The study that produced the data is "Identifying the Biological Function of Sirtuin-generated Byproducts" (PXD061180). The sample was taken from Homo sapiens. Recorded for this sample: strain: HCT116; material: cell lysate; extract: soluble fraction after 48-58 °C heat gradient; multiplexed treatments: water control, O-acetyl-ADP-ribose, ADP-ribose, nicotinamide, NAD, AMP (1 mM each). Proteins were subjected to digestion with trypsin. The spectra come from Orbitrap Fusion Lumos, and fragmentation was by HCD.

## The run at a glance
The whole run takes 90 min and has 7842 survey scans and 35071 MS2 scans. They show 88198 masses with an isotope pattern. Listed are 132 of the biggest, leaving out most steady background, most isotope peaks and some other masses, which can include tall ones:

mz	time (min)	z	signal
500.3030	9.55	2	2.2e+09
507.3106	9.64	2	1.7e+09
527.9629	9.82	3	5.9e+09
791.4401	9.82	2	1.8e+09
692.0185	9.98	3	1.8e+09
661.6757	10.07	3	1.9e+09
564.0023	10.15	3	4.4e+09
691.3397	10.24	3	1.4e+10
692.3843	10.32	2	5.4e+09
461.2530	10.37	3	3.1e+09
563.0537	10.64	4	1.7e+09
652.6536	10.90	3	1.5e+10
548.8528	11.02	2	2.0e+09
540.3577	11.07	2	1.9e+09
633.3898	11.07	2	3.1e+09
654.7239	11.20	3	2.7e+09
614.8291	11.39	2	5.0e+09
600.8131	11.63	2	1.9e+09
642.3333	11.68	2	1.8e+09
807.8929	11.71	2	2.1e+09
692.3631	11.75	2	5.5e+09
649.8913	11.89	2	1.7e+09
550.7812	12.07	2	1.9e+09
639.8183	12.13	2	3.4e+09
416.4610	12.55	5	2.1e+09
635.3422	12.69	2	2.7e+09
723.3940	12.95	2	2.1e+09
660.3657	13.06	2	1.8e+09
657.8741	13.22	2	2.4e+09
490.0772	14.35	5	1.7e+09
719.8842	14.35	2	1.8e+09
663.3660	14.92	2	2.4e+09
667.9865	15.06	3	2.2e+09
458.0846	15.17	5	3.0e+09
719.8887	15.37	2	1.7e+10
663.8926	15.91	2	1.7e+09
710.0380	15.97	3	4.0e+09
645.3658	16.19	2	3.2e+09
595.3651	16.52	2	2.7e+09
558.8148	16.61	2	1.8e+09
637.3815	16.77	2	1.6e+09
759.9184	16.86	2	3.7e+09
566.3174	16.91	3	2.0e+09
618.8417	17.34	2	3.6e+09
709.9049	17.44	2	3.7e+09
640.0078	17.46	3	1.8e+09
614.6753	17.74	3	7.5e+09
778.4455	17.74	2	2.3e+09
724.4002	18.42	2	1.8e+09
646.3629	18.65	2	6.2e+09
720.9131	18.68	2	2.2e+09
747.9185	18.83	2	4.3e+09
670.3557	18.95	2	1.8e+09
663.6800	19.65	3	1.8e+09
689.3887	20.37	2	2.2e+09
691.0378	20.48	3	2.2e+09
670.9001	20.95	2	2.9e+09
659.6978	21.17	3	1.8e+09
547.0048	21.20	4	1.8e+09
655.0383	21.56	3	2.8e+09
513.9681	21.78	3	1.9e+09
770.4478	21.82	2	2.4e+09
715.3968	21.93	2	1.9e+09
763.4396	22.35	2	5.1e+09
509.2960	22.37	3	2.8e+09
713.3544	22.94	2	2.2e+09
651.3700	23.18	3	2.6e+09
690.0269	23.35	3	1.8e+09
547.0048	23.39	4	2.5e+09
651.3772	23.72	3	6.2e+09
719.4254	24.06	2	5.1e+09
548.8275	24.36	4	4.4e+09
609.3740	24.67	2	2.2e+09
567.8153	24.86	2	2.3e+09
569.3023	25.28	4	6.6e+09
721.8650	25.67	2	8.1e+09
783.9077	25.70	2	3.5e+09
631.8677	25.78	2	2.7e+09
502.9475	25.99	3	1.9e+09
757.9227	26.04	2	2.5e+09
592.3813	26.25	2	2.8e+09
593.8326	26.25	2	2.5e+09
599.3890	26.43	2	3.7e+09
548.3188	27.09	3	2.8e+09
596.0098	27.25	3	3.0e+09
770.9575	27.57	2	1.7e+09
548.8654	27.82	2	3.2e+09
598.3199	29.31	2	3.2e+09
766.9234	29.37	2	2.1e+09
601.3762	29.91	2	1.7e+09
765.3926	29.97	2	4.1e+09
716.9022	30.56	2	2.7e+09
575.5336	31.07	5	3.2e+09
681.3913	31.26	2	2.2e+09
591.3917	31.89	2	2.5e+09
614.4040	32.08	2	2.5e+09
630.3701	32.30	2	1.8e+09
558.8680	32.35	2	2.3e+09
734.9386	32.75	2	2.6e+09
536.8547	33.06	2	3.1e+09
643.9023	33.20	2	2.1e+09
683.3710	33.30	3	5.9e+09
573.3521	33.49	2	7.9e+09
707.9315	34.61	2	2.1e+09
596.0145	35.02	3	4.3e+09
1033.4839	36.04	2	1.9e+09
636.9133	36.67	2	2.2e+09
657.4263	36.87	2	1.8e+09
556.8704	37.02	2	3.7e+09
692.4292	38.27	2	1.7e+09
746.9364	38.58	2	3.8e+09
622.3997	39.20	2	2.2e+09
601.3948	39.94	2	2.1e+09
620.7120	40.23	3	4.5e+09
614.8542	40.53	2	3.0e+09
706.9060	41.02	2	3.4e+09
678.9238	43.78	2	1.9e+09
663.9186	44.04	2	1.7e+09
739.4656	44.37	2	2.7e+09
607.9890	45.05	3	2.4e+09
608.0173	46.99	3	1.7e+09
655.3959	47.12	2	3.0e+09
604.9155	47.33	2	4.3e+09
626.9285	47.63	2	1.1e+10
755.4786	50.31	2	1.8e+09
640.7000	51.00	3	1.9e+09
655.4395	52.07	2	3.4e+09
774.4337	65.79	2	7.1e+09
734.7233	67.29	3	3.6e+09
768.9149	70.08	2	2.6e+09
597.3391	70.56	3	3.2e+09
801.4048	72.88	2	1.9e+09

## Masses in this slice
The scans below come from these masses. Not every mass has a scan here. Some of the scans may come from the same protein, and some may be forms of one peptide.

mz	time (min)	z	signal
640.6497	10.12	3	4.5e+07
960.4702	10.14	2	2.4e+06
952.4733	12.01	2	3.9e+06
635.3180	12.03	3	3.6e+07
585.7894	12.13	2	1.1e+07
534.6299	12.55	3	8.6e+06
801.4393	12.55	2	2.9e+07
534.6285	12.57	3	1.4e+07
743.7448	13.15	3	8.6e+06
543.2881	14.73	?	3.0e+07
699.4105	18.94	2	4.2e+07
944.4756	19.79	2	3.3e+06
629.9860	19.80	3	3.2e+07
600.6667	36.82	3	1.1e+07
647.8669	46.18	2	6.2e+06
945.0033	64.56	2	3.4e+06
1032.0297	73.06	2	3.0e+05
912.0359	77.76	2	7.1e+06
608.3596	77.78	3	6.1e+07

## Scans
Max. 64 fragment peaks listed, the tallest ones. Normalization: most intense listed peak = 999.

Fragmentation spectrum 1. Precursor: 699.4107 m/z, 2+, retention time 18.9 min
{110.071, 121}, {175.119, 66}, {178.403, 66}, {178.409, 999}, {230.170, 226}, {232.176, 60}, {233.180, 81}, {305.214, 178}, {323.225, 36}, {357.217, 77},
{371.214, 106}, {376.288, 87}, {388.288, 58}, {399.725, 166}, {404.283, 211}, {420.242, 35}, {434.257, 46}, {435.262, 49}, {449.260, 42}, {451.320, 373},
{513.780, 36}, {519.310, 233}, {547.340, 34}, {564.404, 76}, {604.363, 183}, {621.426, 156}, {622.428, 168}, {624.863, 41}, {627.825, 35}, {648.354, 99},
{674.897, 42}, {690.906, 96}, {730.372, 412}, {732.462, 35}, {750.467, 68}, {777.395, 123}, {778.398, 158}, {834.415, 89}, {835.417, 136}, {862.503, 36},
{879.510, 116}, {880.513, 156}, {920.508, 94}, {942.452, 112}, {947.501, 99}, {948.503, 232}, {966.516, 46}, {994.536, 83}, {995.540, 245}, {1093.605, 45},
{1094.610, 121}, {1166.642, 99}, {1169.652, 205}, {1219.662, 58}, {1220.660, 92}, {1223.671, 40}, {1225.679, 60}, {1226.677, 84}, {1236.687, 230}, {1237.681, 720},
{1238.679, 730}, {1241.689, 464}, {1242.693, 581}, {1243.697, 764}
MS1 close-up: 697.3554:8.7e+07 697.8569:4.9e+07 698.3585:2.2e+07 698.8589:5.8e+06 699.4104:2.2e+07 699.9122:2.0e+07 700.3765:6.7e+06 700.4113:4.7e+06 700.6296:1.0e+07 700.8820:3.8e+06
Sequence: [TMTpro]-VDEEGLK[TMTpro]
How sure: almost certain
Source protein: Protein S100-A2 (S100A2, P29034)
Labelled peaks: 451.320 is y1, 519.310 is b2, 404.283 is b1, 305.214 is whole tag, 621.426 is y3, 777.395 is b4, 879.510 is y5, 648.354 is b3, 947.501 is b6, 834.415 is b5, 376.288 is a1, 994.536 is y6, 564.404 is y2, 750.467 is y4, 732.462 is y4-H2O

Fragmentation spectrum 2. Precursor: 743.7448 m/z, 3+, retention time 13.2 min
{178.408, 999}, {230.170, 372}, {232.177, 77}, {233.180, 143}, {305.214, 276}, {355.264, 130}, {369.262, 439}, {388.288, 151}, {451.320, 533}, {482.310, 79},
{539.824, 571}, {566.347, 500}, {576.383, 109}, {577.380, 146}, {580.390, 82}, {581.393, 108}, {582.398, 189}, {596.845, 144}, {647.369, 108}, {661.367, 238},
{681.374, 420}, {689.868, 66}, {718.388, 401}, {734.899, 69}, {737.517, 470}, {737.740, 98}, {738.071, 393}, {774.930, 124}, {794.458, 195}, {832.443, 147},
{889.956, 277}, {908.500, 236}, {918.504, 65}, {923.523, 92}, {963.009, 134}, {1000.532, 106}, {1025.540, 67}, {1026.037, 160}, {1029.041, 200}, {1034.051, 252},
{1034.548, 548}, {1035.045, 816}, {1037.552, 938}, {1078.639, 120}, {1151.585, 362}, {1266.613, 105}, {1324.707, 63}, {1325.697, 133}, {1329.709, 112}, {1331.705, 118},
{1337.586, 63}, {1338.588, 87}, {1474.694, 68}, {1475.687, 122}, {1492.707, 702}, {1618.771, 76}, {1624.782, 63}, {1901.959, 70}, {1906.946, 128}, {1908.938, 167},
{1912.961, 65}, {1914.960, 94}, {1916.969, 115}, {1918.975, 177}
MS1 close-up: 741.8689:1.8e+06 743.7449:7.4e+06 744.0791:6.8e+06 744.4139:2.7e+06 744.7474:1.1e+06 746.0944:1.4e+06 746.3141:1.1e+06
Sequence: [TMTpro]-K[TMTpro]PEDNENLDDK[TMTpro]
How sure: almost certain
Source protein: AT-rich interactive domain-containing protein 4B (ARID4B, Q4LE39)
Labelled peaks: 1037.552 is y6, 1492.707 is y10, 539.824 is b4²⁺, 451.320 is y1, 566.347 is y2, 737.517 is b1, 369.262 is b1²⁺, 681.374 is y3, 718.388 is b7²⁺, 738.071 is precursor-NH3³⁺, 1151.585 is y7, 889.956 is b10²⁺, 305.214 is whole tag, 661.367 is b6²⁺, 908.500 is y5, 794.458 is y4, 832.443 is b9²⁺, 596.845 is b5²⁺, 774.930 is b8²⁺, 1475.687 is y10-NH3, 1078.639 is b4, 1266.613 is y8, 737.740 is precursor-H2O³⁺, 482.310 is b3²⁺, 1474.694 is y10-H2O

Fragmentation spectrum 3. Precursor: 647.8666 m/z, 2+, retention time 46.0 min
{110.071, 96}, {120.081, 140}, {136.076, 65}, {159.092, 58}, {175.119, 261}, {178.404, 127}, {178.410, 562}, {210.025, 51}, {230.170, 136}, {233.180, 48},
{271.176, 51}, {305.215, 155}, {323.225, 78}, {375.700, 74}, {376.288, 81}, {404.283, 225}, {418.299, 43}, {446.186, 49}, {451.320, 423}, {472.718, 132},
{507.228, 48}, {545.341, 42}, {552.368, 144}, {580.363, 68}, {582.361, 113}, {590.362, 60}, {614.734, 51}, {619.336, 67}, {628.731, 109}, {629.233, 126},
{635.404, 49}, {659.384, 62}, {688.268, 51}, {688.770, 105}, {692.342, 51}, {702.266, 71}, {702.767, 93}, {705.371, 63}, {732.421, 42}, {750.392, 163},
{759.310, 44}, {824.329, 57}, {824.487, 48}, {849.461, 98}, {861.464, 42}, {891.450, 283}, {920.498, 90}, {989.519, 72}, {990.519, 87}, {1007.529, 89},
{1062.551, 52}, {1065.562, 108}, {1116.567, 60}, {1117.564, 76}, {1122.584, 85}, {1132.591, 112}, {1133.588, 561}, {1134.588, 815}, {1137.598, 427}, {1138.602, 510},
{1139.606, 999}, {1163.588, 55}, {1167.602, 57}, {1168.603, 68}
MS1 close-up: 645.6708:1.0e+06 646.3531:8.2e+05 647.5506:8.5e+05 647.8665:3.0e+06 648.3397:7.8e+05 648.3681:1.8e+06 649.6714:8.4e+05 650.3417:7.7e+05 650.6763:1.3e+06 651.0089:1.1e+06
Sequence: [TMTpro]-VWC[Carbamidomethyl]VASLR
How sure: almost certain
Source protein: Coatomer subunit beta' (COPB2, P35606)
Labelled peaks: 891.450 is y7, 175.119 is y1, 404.283 is b1, 750.392 is b3, 305.215 is whole tag, 849.461 is b4, 920.498 is b5, 1007.529 is b6, 990.519 is b6-H2O iso1, 376.288 is a1, 989.519 is b6-H2O, 705.371 is y6, 590.362 is b2, 159.092 is imm(W), 271.176 is y2-NH3, 545.341 is y5

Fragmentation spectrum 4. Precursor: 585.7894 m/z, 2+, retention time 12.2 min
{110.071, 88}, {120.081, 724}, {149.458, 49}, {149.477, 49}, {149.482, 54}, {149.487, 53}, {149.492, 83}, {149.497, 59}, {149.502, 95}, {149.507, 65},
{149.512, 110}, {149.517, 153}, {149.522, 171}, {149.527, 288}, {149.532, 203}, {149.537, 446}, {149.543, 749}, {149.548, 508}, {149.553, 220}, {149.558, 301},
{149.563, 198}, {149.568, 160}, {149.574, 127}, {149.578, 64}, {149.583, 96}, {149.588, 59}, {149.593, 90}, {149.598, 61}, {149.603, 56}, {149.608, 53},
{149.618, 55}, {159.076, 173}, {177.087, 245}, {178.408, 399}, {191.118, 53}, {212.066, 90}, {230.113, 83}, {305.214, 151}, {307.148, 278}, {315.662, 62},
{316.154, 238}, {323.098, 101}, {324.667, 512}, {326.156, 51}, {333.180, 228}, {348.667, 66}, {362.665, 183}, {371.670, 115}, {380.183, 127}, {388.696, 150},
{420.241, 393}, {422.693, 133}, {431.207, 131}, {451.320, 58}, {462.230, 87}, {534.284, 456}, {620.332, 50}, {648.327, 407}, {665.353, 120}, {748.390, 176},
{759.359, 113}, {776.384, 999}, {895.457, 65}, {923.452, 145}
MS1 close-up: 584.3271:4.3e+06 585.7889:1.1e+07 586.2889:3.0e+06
Sequence: [TMTpro]-DNNQFASA
How sure: almost certain
Source protein: Coatomer subunit beta' (COPB2, P35606)
Labelled peaks: 776.384 is b4, 120.081 is imm(F), 534.284 is b2, 648.327 is b3, 420.241 is b1, 177.087 is y2, 748.390 is a4, 159.076 is y2-H2O, 305.214 is whole tag, 923.452 is b5, 759.359 is b4-NH3, 230.113 is y3-H2O, 895.457 is a5, 620.332 is a3

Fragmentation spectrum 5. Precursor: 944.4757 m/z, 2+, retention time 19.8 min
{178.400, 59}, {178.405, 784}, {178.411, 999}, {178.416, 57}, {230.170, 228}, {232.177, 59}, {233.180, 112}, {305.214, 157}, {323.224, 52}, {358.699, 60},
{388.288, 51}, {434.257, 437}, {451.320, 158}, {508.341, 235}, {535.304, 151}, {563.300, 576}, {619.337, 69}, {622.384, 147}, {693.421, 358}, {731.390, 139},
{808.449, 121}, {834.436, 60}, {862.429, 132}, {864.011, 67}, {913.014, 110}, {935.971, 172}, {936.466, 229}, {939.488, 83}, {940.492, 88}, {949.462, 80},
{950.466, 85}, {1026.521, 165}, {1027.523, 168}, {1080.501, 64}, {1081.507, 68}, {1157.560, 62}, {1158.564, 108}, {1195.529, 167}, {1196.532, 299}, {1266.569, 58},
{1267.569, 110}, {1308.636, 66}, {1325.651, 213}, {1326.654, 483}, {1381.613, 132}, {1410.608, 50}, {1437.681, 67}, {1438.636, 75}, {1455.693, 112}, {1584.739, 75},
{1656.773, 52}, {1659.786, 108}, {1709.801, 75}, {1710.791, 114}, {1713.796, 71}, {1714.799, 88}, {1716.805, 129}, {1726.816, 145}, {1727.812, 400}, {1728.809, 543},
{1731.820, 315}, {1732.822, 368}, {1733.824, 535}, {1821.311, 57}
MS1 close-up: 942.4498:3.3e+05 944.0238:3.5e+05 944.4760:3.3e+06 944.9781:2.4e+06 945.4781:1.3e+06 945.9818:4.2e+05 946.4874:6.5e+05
Sequence: [TMTpro]-EEPAMSMDANGK[TMTpro]
How sure: almost certain
Source protein: Coatomer subunit beta' (COPB2, P35606)
Labelled peaks: 563.300 is b2, 434.257 is b1, 693.421 is y4, 508.341 is y2, 936.466 is precursor-NH3²⁺ iso1, 1325.651 is y10, 935.971 is precursor-NH3²⁺, 1027.523 is y7 iso1, 1195.529 is b8, 1026.521 is y7, 451.320 is y1, 305.214 is whole tag, 535.304 is a2, 622.384 is y3, 731.390 is b4, 862.429 is b5, 808.449 is y5, 940.492 is y6 iso1, 950.466 is b6 iso1, 939.488 is y6, 949.462 is b6, 1081.507 is b7 iso1, 1080.501 is b7, 1157.560 is y8, 834.436 is a5, 1266.569 is b9

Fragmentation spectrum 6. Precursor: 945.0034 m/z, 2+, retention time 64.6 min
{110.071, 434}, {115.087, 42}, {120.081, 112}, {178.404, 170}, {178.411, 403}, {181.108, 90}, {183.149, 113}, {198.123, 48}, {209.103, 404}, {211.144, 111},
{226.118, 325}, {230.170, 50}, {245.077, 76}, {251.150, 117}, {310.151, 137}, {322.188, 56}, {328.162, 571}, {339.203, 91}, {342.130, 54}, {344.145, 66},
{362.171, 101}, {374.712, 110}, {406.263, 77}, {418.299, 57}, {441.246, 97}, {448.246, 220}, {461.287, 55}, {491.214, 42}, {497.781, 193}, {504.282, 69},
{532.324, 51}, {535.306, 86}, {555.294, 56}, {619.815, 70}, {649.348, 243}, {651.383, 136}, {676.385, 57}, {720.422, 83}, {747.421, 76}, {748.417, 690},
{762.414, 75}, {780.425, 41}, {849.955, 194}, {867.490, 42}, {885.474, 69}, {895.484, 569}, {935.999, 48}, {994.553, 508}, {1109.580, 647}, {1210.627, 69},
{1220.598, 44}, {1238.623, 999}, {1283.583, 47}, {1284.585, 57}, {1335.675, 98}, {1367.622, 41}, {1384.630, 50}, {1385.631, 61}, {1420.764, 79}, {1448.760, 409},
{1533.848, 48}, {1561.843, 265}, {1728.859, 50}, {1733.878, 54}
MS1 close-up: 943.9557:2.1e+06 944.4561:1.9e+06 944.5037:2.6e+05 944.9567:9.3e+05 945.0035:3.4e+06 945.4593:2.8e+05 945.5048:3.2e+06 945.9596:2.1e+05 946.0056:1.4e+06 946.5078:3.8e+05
Sequence: [TMTpro]-TENVFVDEPLIHAT
How sure: almost certain
Source protein: Kinectin (KTN1, Q86UP2)
Labelled peaks: 1238.623 is b8, 748.417 is b4, 1109.580 is b7, 328.162 is y3, 895.484 is b5, 994.553 is b6, 110.071 is imm(H), 1448.760 is b10, 209.103 is internal-HA, 1561.843 is b11, 649.348 is b3, 849.955 is b12²⁺, 310.151 is y3-H2O, 651.383 is y6, 251.150 is internal-IH, 183.149 is internal-PL-CO, 120.081 is imm(F), 211.144 is internal-PL, 362.171 is internal-FVD, 1335.675 is b9, 441.246 is y4, 181.108 is internal-HA-CO, 535.306 is b2, 720.422 is a4, 1420.764 is a10, 406.263 is b1, 245.077 is internal-DE, 762.414 is y7-H2O, 1210.627 is a8, 885.474 is b13²⁺, 344.145 is internal-VDE, 322.188 is internal-IHA, 461.287 is internal-PLIH, 342.130 is internal-DEP, 532.324 is internal-PLIHA, 935.999 is precursor-H2O²⁺, 1533.848 is a11, 491.214 is internal-FVDE, 867.490 is a5, 780.425 is y7

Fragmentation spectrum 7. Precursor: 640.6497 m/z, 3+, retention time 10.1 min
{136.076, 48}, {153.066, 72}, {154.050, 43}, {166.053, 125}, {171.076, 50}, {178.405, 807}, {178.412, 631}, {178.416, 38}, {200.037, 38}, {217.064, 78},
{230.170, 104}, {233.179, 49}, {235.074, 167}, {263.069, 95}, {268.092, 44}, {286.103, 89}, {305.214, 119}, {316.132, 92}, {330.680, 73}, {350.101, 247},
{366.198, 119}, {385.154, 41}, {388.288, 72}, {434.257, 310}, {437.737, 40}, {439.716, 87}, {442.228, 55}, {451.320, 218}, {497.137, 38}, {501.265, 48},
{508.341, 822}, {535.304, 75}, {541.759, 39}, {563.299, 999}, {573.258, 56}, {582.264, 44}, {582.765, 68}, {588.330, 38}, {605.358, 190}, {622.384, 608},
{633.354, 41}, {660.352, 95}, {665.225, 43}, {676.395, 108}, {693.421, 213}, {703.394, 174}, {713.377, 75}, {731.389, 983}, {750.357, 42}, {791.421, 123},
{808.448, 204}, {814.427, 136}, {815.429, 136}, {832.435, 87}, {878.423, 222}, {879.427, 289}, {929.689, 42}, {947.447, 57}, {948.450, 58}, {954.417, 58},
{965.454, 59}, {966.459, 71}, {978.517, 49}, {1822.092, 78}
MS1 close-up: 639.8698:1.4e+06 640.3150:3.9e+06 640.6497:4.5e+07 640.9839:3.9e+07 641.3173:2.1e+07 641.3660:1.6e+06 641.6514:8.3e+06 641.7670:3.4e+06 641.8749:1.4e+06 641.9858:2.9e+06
Compared with scan 5, the neutral mass is about 31.99 Da heavier. The peaks in common include scan 5's b1, b2, b4, y1, y2, y3, y4 and y5.
Sequence: [TMTpro]-EEPAM[Oxidation]SM[Oxidation]DANGK[TMTpro]
How sure: almost certain
Source protein: Coatomer subunit beta' (COPB2, P35606)
Labelled peaks: 563.299 is b2, 731.389 is b4, 508.341 is y2, 622.384 is y3, 434.257 is b1, 350.101 is internal-SM[Oxidation]D, 878.423 is b5, 451.320 is y1, 693.421 is y4, 808.448 is y5, 605.358 is y3-NH3, 703.394 is a4, 235.074 is internal-M[Oxidation]S, 815.429 is b5-CH4SO iso1, 814.427 is b5-CH4SO, 791.421 is y5-NH3, 305.214 is whole tag, 676.395 is y4-NH3, 263.069 is internal-M[Oxidation]D, 660.352 is b3, 316.132 is internal-PAM[Oxidation], 217.064 is internal-M[Oxidation]S-H2O, 713.377 is b4-H2O, 535.304 is a2, 966.459 is b6 iso1, 965.454 is b6, 948.450 is b6-H2O iso1, 947.447 is b6-H2O, 978.517 is y7-CH4SO, 665.225 is internal-PAM[Oxidation]SM[Oxidation]D, 497.137 is internal-M[Oxidation]SM[Oxidation]D

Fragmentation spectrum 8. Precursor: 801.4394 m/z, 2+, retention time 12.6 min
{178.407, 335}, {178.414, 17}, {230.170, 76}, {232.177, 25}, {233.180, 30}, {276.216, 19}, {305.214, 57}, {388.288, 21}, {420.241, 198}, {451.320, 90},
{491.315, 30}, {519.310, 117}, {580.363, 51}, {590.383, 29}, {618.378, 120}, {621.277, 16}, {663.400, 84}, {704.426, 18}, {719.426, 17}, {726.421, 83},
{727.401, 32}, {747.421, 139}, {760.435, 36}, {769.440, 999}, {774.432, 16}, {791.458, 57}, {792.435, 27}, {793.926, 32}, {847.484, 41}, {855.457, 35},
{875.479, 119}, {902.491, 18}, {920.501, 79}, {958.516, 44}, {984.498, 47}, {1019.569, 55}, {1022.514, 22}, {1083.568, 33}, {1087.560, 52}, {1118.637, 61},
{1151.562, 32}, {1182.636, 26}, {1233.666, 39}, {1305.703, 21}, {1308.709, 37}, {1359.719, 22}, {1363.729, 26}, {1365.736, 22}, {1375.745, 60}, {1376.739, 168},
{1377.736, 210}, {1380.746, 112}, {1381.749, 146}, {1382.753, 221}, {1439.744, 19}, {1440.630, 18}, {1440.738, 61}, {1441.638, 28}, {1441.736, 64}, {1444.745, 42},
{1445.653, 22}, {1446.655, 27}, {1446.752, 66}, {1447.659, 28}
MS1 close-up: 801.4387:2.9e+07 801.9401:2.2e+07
Sequence: [TMTpro]-DVVEQM[Oxidation]EK[TMTpro]
How sure: almost certain
Source protein: Kinectin (KTN1, Q86UP2)
Labelled peaks: 769.440 is precursor-CH4SO²⁺, 420.241 is b1, 747.421 is b4, 618.378 is b3, 875.479 is b5, 519.310 is b2, 451.320 is y1, 663.400 is y3-CH4SO, 920.501 is y5-CH4SO, 1118.637 is y7-CH4SO, 305.214 is whole tag, 791.458 is y4-CH4SO, 1019.569 is y6-CH4SO, 1087.560 is b7-CH4SO, 580.363 is y2, 984.498 is y5, 958.516 is b6-CH4SO, 847.484 is a5, 855.457 is y4, 1083.568 is y6, 727.401 is y3, 1151.562 is b7, 491.315 is a2, 590.383 is a3, 792.435 is precursor-H2O²⁺, 1182.636 is y7, 1022.514 is b6, 719.426 is a4

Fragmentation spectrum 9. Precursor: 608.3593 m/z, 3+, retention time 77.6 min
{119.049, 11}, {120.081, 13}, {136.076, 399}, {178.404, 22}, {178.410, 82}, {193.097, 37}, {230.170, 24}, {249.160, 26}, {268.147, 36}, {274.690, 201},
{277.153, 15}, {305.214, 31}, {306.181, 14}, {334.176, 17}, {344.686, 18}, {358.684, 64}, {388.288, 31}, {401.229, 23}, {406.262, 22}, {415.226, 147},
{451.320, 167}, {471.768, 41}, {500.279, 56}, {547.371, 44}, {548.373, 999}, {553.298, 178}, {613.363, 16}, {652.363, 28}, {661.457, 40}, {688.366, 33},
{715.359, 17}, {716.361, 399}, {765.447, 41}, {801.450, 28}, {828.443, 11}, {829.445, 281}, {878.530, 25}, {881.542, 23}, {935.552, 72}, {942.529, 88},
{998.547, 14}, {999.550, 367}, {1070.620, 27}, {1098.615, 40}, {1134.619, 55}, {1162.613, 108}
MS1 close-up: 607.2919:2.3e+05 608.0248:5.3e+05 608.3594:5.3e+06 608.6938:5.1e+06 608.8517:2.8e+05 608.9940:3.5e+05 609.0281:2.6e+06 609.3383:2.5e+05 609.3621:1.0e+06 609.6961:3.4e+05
Sequence: [TMTpro]-TM[Oxidation]YLLGYIPK[TMTpro]
How sure: almost certain
Source protein: Coatomer subunit beta' (COPB2, P35606)
Labelled peaks: 548.373 is y2, 716.361 is b3, 136.076 is imm(Y), 999.550 is b6, 829.445 is b4, 274.690 is y2²⁺, 553.298 is b2, 451.320 is y1, 1162.613 is b7, 942.529 is b5, 935.552 is b6-CH4SO, 1134.619 is a7, 765.447 is b4-CH4SO, 1098.615 is b7-CH4SO, 661.457 is y3, 688.366 is a3, 305.214 is whole tag, 801.450 is a4, 652.363 is b3-CH4SO, 249.160 is internal-YL-CO, 878.530 is b5-CH4SO, 881.542 is y5, 406.262 is b1, 334.176 is internal-LGY, 277.153 is internal-YL

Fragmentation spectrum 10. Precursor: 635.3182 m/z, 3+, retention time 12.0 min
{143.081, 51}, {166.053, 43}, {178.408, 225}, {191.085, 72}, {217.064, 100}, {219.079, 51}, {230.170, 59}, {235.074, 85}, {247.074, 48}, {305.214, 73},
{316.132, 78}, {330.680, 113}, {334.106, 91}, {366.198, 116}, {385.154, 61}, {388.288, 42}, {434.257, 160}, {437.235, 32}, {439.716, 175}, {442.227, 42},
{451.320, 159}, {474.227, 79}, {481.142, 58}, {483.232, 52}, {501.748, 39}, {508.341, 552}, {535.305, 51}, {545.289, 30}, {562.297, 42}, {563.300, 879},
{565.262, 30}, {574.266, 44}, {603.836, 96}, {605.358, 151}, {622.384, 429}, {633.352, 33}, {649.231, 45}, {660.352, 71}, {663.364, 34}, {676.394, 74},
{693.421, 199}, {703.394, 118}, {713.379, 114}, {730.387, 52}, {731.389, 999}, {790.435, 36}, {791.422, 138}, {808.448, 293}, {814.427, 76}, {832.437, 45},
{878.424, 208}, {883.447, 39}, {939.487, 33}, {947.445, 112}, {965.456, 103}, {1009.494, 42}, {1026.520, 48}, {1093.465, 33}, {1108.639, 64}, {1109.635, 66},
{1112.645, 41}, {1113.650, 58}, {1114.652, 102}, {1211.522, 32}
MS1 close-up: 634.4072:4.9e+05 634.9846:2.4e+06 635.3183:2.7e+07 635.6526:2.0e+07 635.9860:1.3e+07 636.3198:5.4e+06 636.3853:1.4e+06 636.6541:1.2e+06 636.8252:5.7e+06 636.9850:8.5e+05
Relative to scan 7, this peptide measures about 15.99 Da lighter. Shared peaks include that scan's b4, b5, b6, y1, y2, y3, y4 and y5.
Sequence: [TMTpro]-EEPAM[Oxidation]SMDANGK[TMTpro]
How sure: almost certain
Source protein: Coatomer subunit beta' (COPB2, P35606)
Labelled peaks: 731.389 is b4, 563.300 is b2, 508.341 is y2, 622.384 is y3, 808.448 is y5, 878.424 is b5, 693.421 is y4, 434.257 is b1, 451.320 is y1, 605.358 is y3-NH3, 791.422 is y5-NH3, 703.394 is a4, 713.379 is b4-H2O, 947.445 is b6-H2O, 965.456 is b6, 217.064 is internal-M[Oxidation]S-H2O, 334.106 is internal-SMD, 235.074 is internal-M[Oxidation]S, 316.132 is internal-PAM[Oxidation], 814.427 is b5-CH4SO, 676.394 is y4-NH3, 305.214 is whole tag, 191.085 is internal-AM[Oxidation]-CO, 660.352 is b3, 481.142 is internal-M[Oxidation]SMD, 535.305 is a2, 219.079 is internal-AM[Oxidation], 1026.520 is y7, 247.074 is internal-MD, 649.231 is internal-PAM[Oxidation]SMD, 1009.494 is y7-NH3, 790.435 is y5-H2O, 939.487 is y6, 1211.522 is b8, 545.289 is b2-H2O

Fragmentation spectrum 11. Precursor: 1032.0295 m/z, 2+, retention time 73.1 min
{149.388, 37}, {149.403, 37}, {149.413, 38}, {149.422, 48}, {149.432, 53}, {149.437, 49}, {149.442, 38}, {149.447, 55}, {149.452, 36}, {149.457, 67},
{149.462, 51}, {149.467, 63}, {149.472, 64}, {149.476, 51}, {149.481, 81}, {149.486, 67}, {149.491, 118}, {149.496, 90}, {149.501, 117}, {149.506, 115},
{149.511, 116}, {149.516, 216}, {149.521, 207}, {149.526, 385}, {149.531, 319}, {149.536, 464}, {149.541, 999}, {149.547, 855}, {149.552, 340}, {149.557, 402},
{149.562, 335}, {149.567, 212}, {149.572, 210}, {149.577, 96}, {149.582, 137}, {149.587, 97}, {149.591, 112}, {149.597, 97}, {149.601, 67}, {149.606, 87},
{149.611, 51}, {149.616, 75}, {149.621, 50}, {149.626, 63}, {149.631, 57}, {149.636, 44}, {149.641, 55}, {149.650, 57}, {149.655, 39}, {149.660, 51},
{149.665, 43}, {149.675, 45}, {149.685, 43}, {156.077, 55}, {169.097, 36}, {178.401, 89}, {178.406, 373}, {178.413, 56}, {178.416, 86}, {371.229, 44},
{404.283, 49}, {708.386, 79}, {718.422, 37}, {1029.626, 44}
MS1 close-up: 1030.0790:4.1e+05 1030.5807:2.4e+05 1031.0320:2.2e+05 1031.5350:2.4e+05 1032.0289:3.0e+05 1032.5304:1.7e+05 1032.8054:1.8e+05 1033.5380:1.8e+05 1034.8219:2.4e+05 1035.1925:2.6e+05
Sequence: no peptide assigned

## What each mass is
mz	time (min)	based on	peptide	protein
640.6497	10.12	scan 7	[TMTpro]-EEPAM[Oxidation]SM[Oxidation]DANGK[TMTpro]	COPB2
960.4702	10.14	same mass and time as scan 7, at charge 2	[TMTpro]-EEPAM[Oxidation]SM[Oxidation]DANGK[TMTpro]	COPB2
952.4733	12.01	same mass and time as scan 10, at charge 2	[TMTpro]-EEPAM[Oxidation]SMDANGK[TMTpro]	COPB2
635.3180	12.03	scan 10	[TMTpro]-EEPAM[Oxidation]SMDANGK[TMTpro]	COPB2
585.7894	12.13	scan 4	[TMTpro]-DNNQFASA	COPB2
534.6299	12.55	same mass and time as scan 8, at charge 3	[TMTpro]-DVVEQM[Oxidation]EK[TMTpro]	KTN1
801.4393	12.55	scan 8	[TMTpro]-DVVEQM[Oxidation]EK[TMTpro]	KTN1
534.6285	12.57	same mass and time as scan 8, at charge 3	[TMTpro]-DVVEQM[Oxidation]EK[TMTpro]	KTN1
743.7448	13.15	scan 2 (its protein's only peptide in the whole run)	[TMTpro]-K[TMTpro]PEDNENLDDK[TMTpro]	ARID4B (rests on one peptide)
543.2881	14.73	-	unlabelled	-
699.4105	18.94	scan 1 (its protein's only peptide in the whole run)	[TMTpro]-VDEEGLK[TMTpro]	S100A2 (rests on one peptide)
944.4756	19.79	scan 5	[TMTpro]-EEPAMSMDANGK[TMTpro]	COPB2
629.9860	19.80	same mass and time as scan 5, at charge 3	[TMTpro]-EEPAMSMDANGK[TMTpro]	COPB2
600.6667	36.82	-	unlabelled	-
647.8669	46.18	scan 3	[TMTpro]-VWC[Carbamidomethyl]VASLR	COPB2
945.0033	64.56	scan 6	[TMTpro]-TENVFVDEPLIHAT	KTN1
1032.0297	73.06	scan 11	unlabelled	-
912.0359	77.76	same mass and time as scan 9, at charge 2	[TMTpro]-TM[Oxidation]YLLGYIPK[TMTpro]	COPB2
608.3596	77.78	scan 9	[TMTpro]-TM[Oxidation]YLLGYIPK[TMTpro]	COPB2

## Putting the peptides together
- Scans 3, 4, 5, 7, 9 and 10: 4 peptides of Coatomer subunit beta' (COPB2, P35606). These scans cover residues 154-161, 274-281, 302-313 and 560-569 of its 906 residues.
- Scans 6 and 8: 2 peptides of Kinectin (KTN1, Q86UP2). These scans cover residues 218-231 and 728-735 of its 1357 residues.